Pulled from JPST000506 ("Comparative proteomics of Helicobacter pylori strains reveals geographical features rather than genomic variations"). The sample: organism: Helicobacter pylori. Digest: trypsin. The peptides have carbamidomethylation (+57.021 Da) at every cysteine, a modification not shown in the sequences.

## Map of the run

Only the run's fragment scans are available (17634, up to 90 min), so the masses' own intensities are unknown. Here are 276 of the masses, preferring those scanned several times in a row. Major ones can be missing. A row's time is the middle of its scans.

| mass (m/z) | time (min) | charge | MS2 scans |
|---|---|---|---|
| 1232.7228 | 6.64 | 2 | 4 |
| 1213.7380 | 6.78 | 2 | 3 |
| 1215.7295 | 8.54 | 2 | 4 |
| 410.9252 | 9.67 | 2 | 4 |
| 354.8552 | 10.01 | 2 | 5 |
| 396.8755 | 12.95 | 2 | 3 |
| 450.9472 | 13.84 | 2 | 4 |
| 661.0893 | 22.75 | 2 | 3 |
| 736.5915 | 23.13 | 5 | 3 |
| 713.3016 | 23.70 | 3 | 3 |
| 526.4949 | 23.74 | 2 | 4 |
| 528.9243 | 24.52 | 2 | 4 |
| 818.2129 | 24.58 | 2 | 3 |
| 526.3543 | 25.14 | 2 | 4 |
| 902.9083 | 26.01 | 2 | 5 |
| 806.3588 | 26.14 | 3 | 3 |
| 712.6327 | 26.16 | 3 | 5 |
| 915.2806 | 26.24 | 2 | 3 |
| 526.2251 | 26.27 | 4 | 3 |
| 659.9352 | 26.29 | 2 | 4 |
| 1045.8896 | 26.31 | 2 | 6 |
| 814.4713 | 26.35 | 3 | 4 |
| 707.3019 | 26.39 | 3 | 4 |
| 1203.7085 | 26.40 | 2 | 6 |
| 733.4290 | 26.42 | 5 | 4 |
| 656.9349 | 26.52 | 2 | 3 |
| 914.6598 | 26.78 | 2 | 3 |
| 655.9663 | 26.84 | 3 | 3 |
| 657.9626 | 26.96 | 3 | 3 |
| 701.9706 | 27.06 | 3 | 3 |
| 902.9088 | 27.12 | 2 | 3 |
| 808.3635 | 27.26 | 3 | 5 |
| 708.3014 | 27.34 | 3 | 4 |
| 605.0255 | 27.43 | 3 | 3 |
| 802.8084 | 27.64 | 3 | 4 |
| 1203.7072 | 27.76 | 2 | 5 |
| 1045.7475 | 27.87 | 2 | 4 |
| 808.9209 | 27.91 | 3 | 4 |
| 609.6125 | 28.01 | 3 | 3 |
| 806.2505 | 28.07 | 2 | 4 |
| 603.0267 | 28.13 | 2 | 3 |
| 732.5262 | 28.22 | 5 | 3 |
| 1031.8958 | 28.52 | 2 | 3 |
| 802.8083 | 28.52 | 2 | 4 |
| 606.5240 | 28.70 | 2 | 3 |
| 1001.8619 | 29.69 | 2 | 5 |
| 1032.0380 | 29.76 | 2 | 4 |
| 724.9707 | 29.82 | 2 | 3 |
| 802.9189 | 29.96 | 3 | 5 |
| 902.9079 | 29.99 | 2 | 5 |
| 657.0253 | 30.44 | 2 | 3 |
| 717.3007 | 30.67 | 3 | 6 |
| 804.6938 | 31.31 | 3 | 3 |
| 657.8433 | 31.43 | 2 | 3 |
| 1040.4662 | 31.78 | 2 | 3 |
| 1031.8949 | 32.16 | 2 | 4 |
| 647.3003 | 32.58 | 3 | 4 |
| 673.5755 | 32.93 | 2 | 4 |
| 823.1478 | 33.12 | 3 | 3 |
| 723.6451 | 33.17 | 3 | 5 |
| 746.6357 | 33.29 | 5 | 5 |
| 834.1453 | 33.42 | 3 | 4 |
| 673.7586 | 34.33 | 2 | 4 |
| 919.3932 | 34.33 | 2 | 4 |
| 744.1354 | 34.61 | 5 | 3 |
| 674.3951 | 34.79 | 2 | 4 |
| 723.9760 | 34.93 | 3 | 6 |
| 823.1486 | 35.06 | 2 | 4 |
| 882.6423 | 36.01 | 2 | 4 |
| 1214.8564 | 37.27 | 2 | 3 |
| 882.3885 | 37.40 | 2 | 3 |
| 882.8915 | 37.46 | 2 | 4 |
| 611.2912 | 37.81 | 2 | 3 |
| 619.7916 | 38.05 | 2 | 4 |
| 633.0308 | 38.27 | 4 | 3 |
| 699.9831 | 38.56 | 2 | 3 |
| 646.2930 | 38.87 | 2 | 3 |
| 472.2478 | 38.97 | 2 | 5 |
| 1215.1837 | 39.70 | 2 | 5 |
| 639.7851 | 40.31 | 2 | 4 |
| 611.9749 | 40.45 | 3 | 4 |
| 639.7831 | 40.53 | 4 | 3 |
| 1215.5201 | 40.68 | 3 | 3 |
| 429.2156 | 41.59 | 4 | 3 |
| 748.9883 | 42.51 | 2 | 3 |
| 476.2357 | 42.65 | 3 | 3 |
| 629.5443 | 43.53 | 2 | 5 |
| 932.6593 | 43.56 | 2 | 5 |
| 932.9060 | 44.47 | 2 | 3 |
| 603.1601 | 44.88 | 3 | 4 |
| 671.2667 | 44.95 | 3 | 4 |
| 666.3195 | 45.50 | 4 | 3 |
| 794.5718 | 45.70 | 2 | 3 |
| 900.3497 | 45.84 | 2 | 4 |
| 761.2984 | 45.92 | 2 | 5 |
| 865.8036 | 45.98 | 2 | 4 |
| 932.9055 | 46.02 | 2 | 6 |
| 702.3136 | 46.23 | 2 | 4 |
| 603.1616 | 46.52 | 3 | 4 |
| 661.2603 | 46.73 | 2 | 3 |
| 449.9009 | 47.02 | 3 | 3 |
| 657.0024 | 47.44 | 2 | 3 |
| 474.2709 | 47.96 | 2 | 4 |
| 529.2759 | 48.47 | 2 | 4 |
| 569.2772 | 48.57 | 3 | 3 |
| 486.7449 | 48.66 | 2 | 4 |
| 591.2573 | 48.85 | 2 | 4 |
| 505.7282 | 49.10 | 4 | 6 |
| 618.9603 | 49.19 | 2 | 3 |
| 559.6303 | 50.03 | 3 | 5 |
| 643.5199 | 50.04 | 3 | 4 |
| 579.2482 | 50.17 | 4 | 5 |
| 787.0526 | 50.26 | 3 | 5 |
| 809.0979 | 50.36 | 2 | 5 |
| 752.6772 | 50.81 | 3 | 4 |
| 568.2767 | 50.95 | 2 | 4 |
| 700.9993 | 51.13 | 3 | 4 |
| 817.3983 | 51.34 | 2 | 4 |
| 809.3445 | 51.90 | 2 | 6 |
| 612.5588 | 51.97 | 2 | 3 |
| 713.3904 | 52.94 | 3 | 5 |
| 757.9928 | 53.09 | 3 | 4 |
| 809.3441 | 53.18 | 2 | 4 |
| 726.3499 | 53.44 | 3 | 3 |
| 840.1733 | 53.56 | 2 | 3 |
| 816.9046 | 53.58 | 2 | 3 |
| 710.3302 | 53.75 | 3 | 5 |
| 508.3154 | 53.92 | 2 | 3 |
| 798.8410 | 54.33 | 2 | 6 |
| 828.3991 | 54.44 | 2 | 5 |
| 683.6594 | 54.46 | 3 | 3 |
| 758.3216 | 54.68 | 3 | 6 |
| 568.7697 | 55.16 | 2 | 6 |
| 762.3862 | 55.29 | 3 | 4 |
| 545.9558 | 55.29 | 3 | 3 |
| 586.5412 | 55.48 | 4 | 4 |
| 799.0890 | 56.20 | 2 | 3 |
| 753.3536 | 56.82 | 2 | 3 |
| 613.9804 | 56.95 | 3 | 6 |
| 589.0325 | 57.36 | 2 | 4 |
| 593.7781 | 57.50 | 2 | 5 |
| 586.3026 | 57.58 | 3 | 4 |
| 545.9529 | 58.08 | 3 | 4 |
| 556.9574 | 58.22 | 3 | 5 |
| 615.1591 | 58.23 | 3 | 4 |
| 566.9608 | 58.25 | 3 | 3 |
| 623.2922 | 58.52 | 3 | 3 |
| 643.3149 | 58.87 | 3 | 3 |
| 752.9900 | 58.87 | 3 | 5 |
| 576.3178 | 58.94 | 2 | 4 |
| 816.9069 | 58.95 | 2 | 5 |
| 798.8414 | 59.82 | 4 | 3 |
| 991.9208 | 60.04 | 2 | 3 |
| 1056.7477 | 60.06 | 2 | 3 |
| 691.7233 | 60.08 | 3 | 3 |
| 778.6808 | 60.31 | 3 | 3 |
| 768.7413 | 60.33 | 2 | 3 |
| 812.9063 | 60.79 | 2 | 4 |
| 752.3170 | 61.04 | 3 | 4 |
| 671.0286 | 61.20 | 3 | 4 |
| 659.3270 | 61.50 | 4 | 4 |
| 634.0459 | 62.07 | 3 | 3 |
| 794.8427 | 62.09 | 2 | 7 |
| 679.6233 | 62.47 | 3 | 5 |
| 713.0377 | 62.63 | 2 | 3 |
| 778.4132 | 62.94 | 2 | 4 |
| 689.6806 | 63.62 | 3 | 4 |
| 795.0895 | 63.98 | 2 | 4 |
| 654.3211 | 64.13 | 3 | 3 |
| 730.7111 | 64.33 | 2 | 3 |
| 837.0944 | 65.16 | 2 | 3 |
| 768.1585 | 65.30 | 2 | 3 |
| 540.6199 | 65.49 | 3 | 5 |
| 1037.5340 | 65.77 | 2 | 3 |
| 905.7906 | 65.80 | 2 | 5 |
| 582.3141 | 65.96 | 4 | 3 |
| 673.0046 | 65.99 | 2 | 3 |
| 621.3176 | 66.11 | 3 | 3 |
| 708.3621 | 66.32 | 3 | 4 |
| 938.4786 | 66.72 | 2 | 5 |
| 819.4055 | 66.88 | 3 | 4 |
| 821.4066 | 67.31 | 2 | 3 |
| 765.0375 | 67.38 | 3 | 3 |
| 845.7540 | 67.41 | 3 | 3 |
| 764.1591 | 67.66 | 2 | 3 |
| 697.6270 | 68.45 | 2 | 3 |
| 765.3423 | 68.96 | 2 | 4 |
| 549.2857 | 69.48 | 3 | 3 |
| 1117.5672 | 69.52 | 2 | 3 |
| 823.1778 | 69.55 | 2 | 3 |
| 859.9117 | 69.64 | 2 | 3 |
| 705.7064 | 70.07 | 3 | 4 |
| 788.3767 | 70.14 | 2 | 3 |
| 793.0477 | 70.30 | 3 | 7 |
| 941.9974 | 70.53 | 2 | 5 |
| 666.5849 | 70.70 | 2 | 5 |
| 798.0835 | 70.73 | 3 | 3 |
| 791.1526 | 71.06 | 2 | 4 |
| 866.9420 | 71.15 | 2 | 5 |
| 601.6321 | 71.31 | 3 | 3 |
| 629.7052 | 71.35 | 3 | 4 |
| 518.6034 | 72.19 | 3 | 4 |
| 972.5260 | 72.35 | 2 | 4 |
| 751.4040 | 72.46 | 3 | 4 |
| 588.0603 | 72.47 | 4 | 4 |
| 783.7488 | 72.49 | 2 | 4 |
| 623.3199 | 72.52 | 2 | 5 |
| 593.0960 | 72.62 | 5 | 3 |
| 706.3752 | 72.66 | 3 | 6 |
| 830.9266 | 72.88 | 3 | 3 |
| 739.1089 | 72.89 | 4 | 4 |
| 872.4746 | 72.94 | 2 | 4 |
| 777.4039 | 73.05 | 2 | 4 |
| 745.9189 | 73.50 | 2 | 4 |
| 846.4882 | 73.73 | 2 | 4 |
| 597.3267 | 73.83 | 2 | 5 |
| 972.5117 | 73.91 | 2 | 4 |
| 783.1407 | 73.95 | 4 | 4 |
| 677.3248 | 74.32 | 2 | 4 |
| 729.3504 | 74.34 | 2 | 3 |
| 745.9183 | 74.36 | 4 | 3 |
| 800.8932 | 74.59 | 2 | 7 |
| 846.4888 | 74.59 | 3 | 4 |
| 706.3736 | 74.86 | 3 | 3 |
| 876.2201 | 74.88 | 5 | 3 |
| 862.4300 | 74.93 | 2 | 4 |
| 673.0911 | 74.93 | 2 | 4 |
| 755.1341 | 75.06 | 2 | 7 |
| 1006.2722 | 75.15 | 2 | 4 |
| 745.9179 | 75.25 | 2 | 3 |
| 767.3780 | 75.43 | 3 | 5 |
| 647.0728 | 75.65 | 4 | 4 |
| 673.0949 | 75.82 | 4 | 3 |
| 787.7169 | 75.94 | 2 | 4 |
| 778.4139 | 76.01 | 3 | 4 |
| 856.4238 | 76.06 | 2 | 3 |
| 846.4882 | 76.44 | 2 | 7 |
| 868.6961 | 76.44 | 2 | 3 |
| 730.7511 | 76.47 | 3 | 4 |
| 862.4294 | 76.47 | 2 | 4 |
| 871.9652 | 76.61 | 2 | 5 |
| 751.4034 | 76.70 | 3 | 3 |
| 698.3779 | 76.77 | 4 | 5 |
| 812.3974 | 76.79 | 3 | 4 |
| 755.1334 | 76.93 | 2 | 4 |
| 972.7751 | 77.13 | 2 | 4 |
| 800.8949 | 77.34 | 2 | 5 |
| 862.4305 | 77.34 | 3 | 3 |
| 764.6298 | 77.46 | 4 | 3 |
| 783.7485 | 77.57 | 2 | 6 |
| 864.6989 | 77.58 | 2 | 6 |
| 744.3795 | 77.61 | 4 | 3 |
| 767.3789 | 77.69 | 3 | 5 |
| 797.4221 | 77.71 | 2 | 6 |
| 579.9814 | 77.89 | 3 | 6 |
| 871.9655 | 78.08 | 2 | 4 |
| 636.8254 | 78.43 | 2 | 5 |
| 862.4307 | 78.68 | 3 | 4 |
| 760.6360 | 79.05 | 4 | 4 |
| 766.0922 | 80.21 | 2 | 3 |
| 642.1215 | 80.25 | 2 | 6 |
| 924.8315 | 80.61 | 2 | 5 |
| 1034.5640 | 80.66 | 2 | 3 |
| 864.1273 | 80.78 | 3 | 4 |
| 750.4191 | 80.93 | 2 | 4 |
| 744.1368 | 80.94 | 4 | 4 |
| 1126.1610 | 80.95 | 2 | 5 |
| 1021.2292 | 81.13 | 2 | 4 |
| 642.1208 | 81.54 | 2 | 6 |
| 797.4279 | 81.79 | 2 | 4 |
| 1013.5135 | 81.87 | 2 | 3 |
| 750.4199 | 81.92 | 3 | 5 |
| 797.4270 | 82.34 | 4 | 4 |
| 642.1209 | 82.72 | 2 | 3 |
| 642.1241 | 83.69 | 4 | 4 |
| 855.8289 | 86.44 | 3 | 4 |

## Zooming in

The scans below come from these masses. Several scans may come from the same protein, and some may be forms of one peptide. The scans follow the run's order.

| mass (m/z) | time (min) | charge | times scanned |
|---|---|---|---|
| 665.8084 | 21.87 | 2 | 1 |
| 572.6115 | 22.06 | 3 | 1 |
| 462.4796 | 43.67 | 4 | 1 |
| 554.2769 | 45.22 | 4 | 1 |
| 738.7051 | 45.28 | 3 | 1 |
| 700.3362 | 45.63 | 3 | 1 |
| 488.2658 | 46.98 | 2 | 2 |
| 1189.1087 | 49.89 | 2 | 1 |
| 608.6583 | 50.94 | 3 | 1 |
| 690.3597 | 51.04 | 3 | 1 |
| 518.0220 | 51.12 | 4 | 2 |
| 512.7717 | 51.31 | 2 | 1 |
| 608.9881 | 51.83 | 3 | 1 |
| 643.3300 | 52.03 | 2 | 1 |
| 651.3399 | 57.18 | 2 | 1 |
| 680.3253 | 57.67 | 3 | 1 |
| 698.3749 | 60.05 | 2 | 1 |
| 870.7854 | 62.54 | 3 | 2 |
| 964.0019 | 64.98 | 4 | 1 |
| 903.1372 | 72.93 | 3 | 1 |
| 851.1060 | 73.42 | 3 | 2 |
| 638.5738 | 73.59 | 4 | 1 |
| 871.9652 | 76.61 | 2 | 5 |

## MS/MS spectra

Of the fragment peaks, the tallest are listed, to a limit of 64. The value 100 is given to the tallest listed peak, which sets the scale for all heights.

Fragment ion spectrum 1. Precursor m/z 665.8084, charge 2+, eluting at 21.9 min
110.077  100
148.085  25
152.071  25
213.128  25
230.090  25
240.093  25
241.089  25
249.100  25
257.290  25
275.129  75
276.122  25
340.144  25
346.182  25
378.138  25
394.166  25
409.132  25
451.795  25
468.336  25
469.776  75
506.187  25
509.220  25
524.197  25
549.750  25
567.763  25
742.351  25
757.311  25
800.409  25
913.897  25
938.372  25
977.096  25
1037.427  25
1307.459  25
First choice: none found

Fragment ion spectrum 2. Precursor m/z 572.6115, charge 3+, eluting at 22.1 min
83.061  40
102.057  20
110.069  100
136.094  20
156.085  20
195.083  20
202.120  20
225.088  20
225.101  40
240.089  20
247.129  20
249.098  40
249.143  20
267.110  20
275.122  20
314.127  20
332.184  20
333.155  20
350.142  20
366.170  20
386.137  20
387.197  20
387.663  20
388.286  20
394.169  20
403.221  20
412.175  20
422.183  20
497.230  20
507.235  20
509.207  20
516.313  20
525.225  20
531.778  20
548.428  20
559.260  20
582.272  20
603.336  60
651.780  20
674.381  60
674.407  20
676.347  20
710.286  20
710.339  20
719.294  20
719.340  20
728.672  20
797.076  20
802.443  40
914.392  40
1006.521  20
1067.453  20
First choice: SHSAAAQGGM(ox)QASLANAK [highly likely]
Source protein: Fumarate reductase flavoprotein subunit (frdA, O06913)
Peak identities: 110.069 Imm-H, 202.120 y4++, 225.101 b2, 507.235 b6-H2O, 516.313 y5, 603.336 y6, 674.381 y7, 802.443 y8, 914.392 b10

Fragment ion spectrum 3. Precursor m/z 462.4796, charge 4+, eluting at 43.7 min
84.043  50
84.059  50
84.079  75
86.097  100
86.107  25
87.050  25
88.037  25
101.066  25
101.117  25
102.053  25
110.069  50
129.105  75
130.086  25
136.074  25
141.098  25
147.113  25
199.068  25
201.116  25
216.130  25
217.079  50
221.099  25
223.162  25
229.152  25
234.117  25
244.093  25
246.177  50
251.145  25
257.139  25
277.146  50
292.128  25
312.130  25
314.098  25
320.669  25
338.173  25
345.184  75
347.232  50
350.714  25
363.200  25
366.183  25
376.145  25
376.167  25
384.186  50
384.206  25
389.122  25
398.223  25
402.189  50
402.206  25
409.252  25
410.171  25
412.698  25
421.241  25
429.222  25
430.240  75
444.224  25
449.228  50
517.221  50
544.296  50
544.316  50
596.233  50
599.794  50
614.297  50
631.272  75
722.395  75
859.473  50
First choice: KSEGDNEDLHFLDTVK [almost certain]
Source protein: Fumarate reductase flavoprotein subunit (frdA, O06913)
Peak identities: 86.097 Imm-L/I, 110.069 Imm-H, 129.105 y1-H2O, 130.086 y1-NH3, 147.113 y1, 229.152 y2-NH3, 246.177 y2, 345.184 b3, 347.232 y3, 363.200 y9+++, 384.186 b4-H2O, 398.223 int LHF, 402.206 b4, 421.241 y7-H2O++, 430.240 y7++, 444.224 y11+++, 517.221 b5, 544.296 y9++, 631.272 b6, 722.395 y6, 859.473 y7

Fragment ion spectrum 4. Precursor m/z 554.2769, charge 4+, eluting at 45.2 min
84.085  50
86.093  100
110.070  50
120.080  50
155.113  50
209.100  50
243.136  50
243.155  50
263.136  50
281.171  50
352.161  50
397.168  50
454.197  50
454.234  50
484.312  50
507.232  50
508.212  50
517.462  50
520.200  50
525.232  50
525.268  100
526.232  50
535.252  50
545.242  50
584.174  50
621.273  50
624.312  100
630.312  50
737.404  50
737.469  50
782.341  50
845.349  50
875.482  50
First choice: HTTNAVICDGAGAASALETGVAK [about even]
Source protein: Fumarate reductase flavoprotein subunit (frdA, O06913), if the peptide is right
Peak identities: 110.070 Imm-H, 454.197 b4, 507.232 b5-H2O, 508.212 b5-NH3, 525.232 b5, 526.232 b10-H2O++, 624.312 b6, 737.404 b7, 875.482 y9

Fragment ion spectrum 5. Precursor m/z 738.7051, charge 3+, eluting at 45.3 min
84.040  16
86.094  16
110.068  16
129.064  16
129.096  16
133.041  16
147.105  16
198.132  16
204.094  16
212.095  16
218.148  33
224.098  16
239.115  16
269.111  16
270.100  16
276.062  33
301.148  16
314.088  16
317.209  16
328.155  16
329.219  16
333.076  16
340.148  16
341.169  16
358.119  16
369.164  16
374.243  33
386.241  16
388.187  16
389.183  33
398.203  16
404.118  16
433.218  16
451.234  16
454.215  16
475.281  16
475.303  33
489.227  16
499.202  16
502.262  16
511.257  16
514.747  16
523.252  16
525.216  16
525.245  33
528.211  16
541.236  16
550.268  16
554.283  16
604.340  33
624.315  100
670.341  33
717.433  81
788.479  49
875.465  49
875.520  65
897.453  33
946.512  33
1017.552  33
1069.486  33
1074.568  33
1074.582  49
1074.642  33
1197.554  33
First choice: HTTNAVICDGAGAASALETGVAK [almost certain]
Source protein: Fumarate reductase flavoprotein subunit (frdA, O06913)
Peak identities: 86.094 Imm-L/I, 218.148 y2, 239.115 b2, 374.243 y4, 388.187 int TTNA, 454.215 b4, 475.281 y5, 525.245 b5, 604.340 y6, 624.315 b6, 946.512 y10, 1017.552 y11, 1069.486 b10, 1074.582 y12, 1197.554 b12

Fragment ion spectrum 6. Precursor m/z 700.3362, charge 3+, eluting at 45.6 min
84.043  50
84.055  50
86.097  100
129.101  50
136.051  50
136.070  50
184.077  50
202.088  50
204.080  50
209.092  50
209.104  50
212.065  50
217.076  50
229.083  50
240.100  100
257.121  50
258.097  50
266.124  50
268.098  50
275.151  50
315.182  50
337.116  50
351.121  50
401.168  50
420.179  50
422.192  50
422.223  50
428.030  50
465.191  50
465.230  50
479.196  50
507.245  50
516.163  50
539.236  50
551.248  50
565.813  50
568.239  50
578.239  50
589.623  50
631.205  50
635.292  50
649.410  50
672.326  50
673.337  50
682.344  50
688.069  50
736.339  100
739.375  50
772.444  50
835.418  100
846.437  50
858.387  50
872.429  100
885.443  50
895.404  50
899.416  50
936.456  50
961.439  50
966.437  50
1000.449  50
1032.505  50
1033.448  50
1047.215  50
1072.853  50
First choice: NNSTDVLQLNTYTQQM(ox)GR [about even]
Source protein: Toxin (F7218_05675, A0A7K1P1H8), if the peptide is right
Peak identities: 84.043 Imm-Q-NH3, 86.097 Imm-L/I, 212.065 b2-NH3, 635.292 y5, 736.339 y6, 899.416 y7, 936.456 y8-CH4SO, 1000.449 y8

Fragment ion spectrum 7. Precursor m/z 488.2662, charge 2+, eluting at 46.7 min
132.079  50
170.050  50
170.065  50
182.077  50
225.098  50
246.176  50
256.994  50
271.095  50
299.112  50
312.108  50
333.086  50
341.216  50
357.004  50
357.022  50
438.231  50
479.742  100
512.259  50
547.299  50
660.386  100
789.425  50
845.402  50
First choice: WEIDSVVK [highly likely]
Source protein: Chaperone protein HtpG (htpG, A0AAE7P6Z3)
Peak identities: 479.742 precursor-NH3++, 547.299 y5, 660.386 y6, 789.425 y7

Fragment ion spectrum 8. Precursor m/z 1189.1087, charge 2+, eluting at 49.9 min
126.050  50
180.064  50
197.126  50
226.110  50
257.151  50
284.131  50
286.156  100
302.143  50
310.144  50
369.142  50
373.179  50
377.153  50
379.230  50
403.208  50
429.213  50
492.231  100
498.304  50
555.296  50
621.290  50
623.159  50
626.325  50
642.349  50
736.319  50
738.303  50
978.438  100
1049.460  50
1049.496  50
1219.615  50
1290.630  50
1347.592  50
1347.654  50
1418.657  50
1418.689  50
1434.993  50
First choice: FGVSATPTVVAGAAVAGGATAESEEK [about even]
Source protein: a variant or close relative of Large ribosomal subunit protein bL12 (rplL, P55834), if the peptide is right
Peak identities: 286.156 b3-H2O, 492.231 y4, 978.438 y10, 1049.460 y11, 1290.630 y14, 1347.654 y15, 1418.689 y16

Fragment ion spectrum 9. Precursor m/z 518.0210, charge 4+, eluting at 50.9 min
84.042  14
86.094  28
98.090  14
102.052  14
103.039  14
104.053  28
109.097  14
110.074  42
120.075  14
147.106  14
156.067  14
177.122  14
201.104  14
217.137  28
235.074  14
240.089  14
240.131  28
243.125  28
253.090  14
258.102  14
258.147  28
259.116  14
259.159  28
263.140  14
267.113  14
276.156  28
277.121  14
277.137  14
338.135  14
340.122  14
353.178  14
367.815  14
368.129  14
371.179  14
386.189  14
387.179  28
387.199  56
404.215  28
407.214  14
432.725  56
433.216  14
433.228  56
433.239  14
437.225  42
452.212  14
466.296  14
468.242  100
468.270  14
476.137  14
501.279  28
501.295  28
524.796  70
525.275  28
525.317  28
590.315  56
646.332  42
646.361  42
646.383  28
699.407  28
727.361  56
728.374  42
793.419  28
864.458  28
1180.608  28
First choice: DRVEVQHALMPFELQEK [highly likely]
Source protein: a variant or close relative of Fumarate reductase flavoprotein subunit (frdA, O06913)
Peak identities: 86.094 Imm-L/I, 104.053 Imm-M, 258.147 y2-H2O, 276.156 y2, 404.215 y3, 432.725 b7++, 433.228 b7++ 13C, 437.225 y7-NH3++, 468.242 b8++, 646.332 y5, 727.361 b6, 793.419 y6

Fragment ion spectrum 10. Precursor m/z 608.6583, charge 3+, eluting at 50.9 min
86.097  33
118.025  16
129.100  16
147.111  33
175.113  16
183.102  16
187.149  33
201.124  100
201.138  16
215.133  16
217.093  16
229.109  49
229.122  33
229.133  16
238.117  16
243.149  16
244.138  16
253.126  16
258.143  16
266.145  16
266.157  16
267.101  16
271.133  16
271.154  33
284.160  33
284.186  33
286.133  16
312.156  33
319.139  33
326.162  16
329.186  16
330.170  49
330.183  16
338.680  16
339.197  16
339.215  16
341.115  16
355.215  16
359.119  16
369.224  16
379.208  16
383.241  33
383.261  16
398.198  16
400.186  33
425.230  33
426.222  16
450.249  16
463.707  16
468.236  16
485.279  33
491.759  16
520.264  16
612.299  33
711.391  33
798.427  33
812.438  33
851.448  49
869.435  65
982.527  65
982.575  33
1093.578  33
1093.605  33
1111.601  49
First choice: DLTINGVEIGTVNDVHK [almost certain]
Source protein: a variant or close relative of Flagellin B (flaB, Q07911)
Peak identities: 86.097 Imm-L/I, 147.111 y1, 201.124 a2, 229.122 b2, 312.156 b3-H2O, 330.170 b3, 383.241 y3, 398.198 y7-NH3++, 400.186 int NGVE, 426.222 y8-H2O++, 612.299 y5, 711.391 y6, 798.427 y15++, 812.438 y7, 851.448 y8-H2O, 869.435 y8, 982.527 y9, 1093.578 y10-H2O

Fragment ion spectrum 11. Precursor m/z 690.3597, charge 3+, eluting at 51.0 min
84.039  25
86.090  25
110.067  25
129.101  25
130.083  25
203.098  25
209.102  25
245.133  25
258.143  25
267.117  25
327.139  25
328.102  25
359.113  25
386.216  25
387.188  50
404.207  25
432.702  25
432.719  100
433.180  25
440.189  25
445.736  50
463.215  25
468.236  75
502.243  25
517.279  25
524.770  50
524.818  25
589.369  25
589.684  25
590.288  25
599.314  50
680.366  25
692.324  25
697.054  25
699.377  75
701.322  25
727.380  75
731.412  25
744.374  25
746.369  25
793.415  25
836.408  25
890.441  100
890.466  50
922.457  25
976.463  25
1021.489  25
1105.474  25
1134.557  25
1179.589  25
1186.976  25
The same neutral mass as scan 9, in a different charge state and at about the same time. The peaks in common include scan 9's b7++, b8++, y3 and y6.
First choice: DRVEVQHALMPFELQEK [almost certain]
Source protein: a variant or close relative of Fumarate reductase flavoprotein subunit (frdA, O06913)
Peak identities: 129.101 y1-H2O, 258.143 y2-H2O, 387.188 y3-NH3, 404.207 y3, 432.719 b7++, 445.736 y7++, 468.236 b8++, 502.243 y8-H2O++, 524.770 b9++, 599.314 b5, 699.377 a6, 727.380 b6, 793.415 y6, 890.466 y7, 1021.489 y8, 1179.589 b10

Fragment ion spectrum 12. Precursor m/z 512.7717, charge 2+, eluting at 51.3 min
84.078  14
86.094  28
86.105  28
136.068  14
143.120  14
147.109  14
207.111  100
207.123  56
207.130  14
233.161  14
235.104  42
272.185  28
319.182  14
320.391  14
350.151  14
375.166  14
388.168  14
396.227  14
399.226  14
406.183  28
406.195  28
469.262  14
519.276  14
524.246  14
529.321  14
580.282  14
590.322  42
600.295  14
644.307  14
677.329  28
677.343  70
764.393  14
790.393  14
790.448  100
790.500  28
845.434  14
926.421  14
First choice: SFLSALSGDK [almost certain]
Source protein: Chaperone protein HtpG (htpG, A0AAE7P6Z3)
Peak identities: 86.094 Imm-L/I, 207.111 a2, 235.104 b2, 406.195 y4, 469.262 y9++, 519.276 y5, 590.322 y6, 677.343 y7

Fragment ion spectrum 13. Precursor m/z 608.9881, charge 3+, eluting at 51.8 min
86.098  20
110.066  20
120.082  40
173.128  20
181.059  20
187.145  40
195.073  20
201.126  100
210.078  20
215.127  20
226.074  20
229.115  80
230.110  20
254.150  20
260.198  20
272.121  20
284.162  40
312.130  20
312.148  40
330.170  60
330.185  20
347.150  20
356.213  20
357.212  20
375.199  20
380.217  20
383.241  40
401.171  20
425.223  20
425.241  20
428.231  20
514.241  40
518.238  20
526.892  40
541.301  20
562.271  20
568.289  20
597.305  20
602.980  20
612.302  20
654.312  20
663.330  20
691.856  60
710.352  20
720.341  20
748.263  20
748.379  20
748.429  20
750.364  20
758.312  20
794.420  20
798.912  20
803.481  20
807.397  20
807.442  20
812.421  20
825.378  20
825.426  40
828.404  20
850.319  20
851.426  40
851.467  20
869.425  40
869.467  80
Compared with scan 10, the neutral mass is about 0.99 Da heavier. Shared peaks include scan 10's b2, b3, y3, y5 and y7. Shifted by that mass, divided by the ion's charge: scan 10's y15++ to 798.912.
First choice: DLTIN(deam)GVEIGTVNDVHK [about even]
Source protein: a variant or close relative of Flagellin B (flaB, Q07911), if the peptide is right
Peak identities: 86.098 Imm-L/I, 201.126 a2, 229.115 b2, 272.121 int N(deam)GV, 312.148 b3-H2O, 330.170 b3, 383.241 y3, 425.241 b4-H2O, 597.305 y11-NH3++, 602.980 precursor-H2O+++, 612.302 y5, 691.856 y13++, 748.379 y14++, 794.420 y7-H2O, 798.912 y15++, 812.421 y7, 851.426 y8-H2O

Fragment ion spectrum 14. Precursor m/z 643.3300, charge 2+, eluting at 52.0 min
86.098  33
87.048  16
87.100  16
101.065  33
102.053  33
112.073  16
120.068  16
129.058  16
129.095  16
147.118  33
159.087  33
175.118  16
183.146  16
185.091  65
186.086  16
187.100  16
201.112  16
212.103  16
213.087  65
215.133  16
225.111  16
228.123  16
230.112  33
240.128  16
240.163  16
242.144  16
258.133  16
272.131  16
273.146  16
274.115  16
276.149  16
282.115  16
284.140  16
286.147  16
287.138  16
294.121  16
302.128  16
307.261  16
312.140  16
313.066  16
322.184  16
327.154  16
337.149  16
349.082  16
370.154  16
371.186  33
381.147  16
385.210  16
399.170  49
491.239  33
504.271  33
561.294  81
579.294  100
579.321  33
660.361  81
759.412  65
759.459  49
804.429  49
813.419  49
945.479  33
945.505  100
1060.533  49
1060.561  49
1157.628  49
First choice: GAPDWVVGDLEK [almost certain]
Source protein: LPP20 lipoprotein (lpp20, P0A0V0)
Peak identities: 86.098 Imm-L/I, 385.210 int VGDL, 399.170 int PDW, 504.271 y4, 561.294 y5, 579.294 y10++, 660.361 y6, 759.412 y7, 945.505 y8, 1060.533 y9

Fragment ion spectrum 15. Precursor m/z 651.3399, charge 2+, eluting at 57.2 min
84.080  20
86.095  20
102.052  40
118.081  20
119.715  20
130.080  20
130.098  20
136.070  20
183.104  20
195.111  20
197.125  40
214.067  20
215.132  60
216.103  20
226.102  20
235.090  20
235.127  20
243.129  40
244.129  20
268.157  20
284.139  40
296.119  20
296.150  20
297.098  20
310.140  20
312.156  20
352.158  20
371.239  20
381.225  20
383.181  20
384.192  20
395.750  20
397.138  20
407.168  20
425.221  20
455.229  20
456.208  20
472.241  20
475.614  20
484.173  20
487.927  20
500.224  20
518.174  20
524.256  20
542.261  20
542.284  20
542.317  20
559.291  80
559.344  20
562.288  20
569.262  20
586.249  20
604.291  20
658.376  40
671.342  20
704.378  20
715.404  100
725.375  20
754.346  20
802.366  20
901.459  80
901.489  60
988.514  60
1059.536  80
First choice: ELASWGVPWTR [almost certain]
Source protein: Fumarate reductase flavoprotein subunit (frdA, O06913)
Peak identities: 86.095 Imm-L/I, 102.052 a1, 243.129 b2, 542.261 y4-NH3, 559.291 y4, 569.262 b5-H2O, 658.376 y5, 725.375 b7-H2O, 901.459 y7, 988.514 y8, 1059.536 y9

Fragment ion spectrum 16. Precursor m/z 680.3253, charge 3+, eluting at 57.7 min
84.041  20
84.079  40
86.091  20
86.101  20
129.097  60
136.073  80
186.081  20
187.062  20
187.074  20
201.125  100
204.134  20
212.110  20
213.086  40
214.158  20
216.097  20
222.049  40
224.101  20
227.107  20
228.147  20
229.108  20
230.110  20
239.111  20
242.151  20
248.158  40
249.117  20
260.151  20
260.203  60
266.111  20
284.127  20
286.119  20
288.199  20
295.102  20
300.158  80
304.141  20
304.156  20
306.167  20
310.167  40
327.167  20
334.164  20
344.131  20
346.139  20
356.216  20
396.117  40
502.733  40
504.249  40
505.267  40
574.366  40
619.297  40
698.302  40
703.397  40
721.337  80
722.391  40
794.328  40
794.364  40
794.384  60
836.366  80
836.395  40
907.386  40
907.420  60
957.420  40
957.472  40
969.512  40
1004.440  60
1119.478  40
First choice: DIAMTFAGIDPADSEEQTK [highly likely]
Source protein: a variant or close relative of Fumarate reductase flavoprotein subunit (frdA, O06913)
Peak identities: 201.125 a2, 242.151 int AGI, 248.158 y2, 284.127 int DPA, 300.158 b3, 502.733 y9++, 505.267 y4, 721.337 y6, 836.366 y7, 907.386 y8, 1004.440 y9, 1119.478 y10

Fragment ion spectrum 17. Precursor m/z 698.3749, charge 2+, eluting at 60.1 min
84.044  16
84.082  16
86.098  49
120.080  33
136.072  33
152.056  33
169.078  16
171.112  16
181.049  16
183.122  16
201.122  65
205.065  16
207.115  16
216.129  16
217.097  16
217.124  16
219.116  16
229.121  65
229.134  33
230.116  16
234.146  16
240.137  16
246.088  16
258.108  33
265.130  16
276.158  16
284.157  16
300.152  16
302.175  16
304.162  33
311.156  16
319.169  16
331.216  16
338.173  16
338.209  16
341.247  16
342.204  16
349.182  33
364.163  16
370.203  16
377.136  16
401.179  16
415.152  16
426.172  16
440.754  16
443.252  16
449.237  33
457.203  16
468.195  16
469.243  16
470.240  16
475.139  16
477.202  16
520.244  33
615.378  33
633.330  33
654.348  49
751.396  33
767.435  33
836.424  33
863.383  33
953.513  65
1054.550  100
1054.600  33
First choice: DLITGEISAYVSK [almost certain]
Source protein: Fumarate reductase flavoprotein subunit (frdA, O06913)
Peak identities: 84.044 Imm-E-H2O, 84.082 Imm-K-NH3, 86.098 Imm-L/I, 201.122 a2, 229.121 b2, 234.146 y2, 319.169 y6-NH3++, 342.204 b3, 443.252 b4, 654.348 y6, 767.435 y7, 1054.550 y10

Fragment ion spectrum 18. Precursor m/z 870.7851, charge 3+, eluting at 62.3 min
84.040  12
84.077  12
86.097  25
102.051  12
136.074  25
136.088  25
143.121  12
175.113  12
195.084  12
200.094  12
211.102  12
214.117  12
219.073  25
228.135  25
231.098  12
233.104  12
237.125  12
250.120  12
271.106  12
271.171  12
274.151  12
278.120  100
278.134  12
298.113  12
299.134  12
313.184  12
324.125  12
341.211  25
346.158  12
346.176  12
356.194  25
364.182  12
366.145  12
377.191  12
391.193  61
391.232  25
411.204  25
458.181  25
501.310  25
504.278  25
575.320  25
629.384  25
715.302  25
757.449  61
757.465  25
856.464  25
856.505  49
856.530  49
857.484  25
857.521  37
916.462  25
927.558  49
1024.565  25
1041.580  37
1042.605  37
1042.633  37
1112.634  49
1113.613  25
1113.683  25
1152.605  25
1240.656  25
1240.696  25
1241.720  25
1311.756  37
First choice: YNILAQSGSFAM(ox)AQANAVQQNVLR [highly likely]
Source protein: Flagellin B (flaB, Q07911)
Peak identities: 86.097 Imm-L/I, 136.074 Imm-Y, 250.120 a2, 356.194 int VQQ, 391.193 b3, 501.310 y4, 504.278 b4, 575.320 b5, 629.384 y5, 856.505 y7, 916.462 b9-H2O, 1024.565 y9-NH3, 1041.580 y9, 1112.634 y10, 1240.656 y11

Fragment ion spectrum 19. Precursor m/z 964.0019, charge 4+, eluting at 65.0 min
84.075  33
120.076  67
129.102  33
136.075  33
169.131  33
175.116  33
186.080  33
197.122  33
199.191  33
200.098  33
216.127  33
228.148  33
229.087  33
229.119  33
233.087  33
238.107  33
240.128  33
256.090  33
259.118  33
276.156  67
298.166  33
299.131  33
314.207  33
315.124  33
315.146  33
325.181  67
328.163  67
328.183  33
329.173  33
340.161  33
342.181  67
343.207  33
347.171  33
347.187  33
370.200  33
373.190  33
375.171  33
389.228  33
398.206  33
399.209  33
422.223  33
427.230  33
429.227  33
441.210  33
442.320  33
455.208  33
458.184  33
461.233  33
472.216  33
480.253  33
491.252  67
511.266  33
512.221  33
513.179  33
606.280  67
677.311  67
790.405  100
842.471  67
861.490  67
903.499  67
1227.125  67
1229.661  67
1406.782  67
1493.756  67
First choice: FGVSATPTVVAGAAVAGGATAESEEKTEFNVILADSGAEK with an M+1 precursor [about even]
Source protein: a variant or close relative of Large ribosomal subunit protein bL12 (rplL, P55834), if the peptide is right
Peak identities: 129.102 y1-H2O, 276.156 y2, 347.187 y3, 373.190 b4-H2O, 491.252 y5, 606.280 y6, 677.311 y7, 790.405 y8, 903.499 y9, 1229.661 b14, 1493.756 y14

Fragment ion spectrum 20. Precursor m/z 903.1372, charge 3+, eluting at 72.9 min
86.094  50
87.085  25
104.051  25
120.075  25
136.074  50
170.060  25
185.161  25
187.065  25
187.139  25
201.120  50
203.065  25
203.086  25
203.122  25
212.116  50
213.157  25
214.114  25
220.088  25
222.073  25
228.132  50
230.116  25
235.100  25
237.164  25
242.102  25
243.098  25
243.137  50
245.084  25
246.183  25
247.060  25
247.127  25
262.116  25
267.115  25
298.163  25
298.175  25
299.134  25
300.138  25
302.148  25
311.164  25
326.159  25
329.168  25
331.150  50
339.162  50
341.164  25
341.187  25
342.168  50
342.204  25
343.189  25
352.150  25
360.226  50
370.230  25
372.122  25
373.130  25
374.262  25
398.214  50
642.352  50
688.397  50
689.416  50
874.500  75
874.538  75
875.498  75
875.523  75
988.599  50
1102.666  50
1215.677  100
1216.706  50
First choice: SDMGSVQMELVTTINNISVTQVNVK [highly likely]
Source protein: Flagellin B (flaB, Q07911)
Peak identities: 86.094 Imm-L/I, 104.051 Imm-M, 203.065 b2, 246.183 y2, 360.226 y3, 688.397 y6, 874.500 y8, 875.498 y8 13C, 1215.677 y11

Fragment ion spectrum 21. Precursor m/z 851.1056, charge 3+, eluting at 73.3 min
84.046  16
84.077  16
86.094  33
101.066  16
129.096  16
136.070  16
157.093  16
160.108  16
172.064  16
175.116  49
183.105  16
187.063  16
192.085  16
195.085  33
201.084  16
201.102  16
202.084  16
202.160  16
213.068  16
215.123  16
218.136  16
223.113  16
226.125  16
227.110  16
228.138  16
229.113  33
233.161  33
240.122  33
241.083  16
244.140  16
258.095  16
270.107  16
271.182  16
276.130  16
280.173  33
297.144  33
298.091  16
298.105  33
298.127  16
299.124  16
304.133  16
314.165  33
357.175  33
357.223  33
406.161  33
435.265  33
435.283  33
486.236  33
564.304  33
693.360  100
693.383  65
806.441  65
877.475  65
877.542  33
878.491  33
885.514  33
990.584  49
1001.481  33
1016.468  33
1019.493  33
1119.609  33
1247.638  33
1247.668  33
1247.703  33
First choice: AELSSQQFQGEVQELAIEEFLR [almost certain]
Source protein: DUF2130 domain-containing protein (HG562_05560, A0AAE7TRG5)
Peak identities: 86.094 Imm-L/I, 175.116 y1, 201.084 b2, 218.136 y3++, 314.165 b3, 357.175 int EVQ, 406.161 int EEF, 435.265 y3, 564.304 y4, 693.360 y5, 806.441 y6, 877.475 y7, 1001.481 b9-H2O, 1019.493 b9, 1119.609 y9, 1247.668 y10

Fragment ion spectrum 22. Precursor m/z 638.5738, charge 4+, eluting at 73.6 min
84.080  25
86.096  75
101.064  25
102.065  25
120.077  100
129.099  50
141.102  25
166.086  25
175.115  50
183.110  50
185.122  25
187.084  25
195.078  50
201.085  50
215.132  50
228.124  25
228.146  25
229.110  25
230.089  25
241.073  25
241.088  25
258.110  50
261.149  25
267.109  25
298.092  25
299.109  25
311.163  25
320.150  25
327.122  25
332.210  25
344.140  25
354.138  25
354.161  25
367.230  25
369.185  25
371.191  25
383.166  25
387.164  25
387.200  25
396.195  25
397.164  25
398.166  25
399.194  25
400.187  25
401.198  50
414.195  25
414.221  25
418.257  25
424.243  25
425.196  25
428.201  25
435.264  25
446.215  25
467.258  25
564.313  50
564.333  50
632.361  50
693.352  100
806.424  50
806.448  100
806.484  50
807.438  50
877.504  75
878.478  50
Same neutral mass as scan 21, at another charge and at about the same time. The peaks in common include that scan's b2, y1, y3, y4, y5 and y6.
First choice: AELSSQQFQGEVQELAIEEFLR [highly likely]
Source protein: DUF2130 domain-containing protein (HG562_05560, A0AAE7TRG5)
Peak identities: 86.096 Imm-L/I, 120.077 Imm-F, 175.115 y1, 201.085 b2, 401.198 b4, 435.264 y3, 564.313 y4, 693.352 y5, 806.448 y6

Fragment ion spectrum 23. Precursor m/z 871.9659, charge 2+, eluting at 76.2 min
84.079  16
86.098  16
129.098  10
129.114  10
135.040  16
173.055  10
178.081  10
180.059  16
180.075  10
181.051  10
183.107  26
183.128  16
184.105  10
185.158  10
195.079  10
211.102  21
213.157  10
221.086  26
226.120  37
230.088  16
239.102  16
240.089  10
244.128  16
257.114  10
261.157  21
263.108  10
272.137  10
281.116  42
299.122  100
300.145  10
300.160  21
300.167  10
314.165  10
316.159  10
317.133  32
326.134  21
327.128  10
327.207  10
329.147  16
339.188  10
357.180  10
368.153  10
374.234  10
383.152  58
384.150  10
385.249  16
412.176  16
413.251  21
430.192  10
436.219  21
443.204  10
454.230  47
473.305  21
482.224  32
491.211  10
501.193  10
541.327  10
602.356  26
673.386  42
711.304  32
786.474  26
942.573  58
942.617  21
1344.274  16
First choice: unassigned

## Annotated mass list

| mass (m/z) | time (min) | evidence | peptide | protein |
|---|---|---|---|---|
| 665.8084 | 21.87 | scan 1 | unknown | - |
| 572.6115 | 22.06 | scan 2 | SHSAAAQGGM(ox)QASLANAK | frdA |
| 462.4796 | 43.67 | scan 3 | KSEGDNEDLHFLDTVK | frdA |
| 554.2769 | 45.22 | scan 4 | HTTNAVICDGAGAASALETGVAK (uncertain) | frdA, if the peptide is right |
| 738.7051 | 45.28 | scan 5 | HTTNAVICDGAGAASALETGVAK | frdA |
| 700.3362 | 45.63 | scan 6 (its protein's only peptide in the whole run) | NNSTDVLQLNTYTQQM(ox)GR (uncertain) | Toxin (A0A7K1P1H8), if the peptide is right (rests on one peptide) |
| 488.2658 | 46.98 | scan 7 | WEIDSVVK | htpG |
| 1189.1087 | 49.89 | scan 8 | FGVSATPTVVAGAAVAGGATAESEEK (uncertain) | a variant or close relative of rplL, if the peptide is right |
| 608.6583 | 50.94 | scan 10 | DLTINGVEIGTVNDVHK | a variant or close relative of flaB |
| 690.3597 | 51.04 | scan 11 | DRVEVQHALMPFELQEK | a variant or close relative of frdA |
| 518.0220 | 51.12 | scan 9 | DRVEVQHALMPFELQEK | a variant or close relative of frdA |
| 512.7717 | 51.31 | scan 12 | SFLSALSGDK | htpG |
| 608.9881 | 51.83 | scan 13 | DLTIN(deam)GVEIGTVNDVHK (uncertain) | a variant or close relative of flaB, if the peptide is right |
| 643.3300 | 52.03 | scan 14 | GAPDWVVGDLEK | lpp20 |
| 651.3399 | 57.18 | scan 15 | ELASWGVPWTR | frdA |
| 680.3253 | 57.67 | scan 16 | DIAMTFAGIDPADSEEQTK | a variant or close relative of frdA |
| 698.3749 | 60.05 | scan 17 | DLITGEISAYVSK | frdA |
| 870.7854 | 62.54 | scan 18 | YNILAQSGSFAM(ox)AQANAVQQNVLR | flaB |
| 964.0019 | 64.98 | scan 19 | FGVSATPTVVAGAAVAGGATAESEEKTEFNVILADSGAEK with an M+1 precursor (uncertain) | a variant or close relative of rplL, if the peptide is right |
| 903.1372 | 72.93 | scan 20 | SDMGSVQMELVTTINNISVTQVNVK | flaB |
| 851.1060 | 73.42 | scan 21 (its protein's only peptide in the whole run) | AELSSQQFQGEVQELAIEEFLR | DUF2130 domain-containing protein (A0AAE7TRG5) (rests on one peptide) |
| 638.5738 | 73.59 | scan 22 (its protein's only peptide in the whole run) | AELSSQQFQGEVQELAIEEFLR | DUF2130 domain-containing protein (A0AAE7TRG5) (rests on one peptide) |
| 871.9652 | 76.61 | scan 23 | unknown | - |

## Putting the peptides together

- Scans 2, 3, 5, 9, 11, 15, 16 and 17: 7 peptides of Fumarate reductase flavoprotein subunit (frdA, O06913) or of its close relatives. Scan 4 may belong here too.
- Scans 7 and 12: 2 peptides of Chaperone protein HtpG (htpG, A0AAE7P6Z3). These scans cover residues 103-112 and 188-195 of its 621 residues.
- Scans 10, 18 and 20: 3 peptides of Flagellin B (flaB, Q07911) or of its close relatives. Scan 13 may belong here too.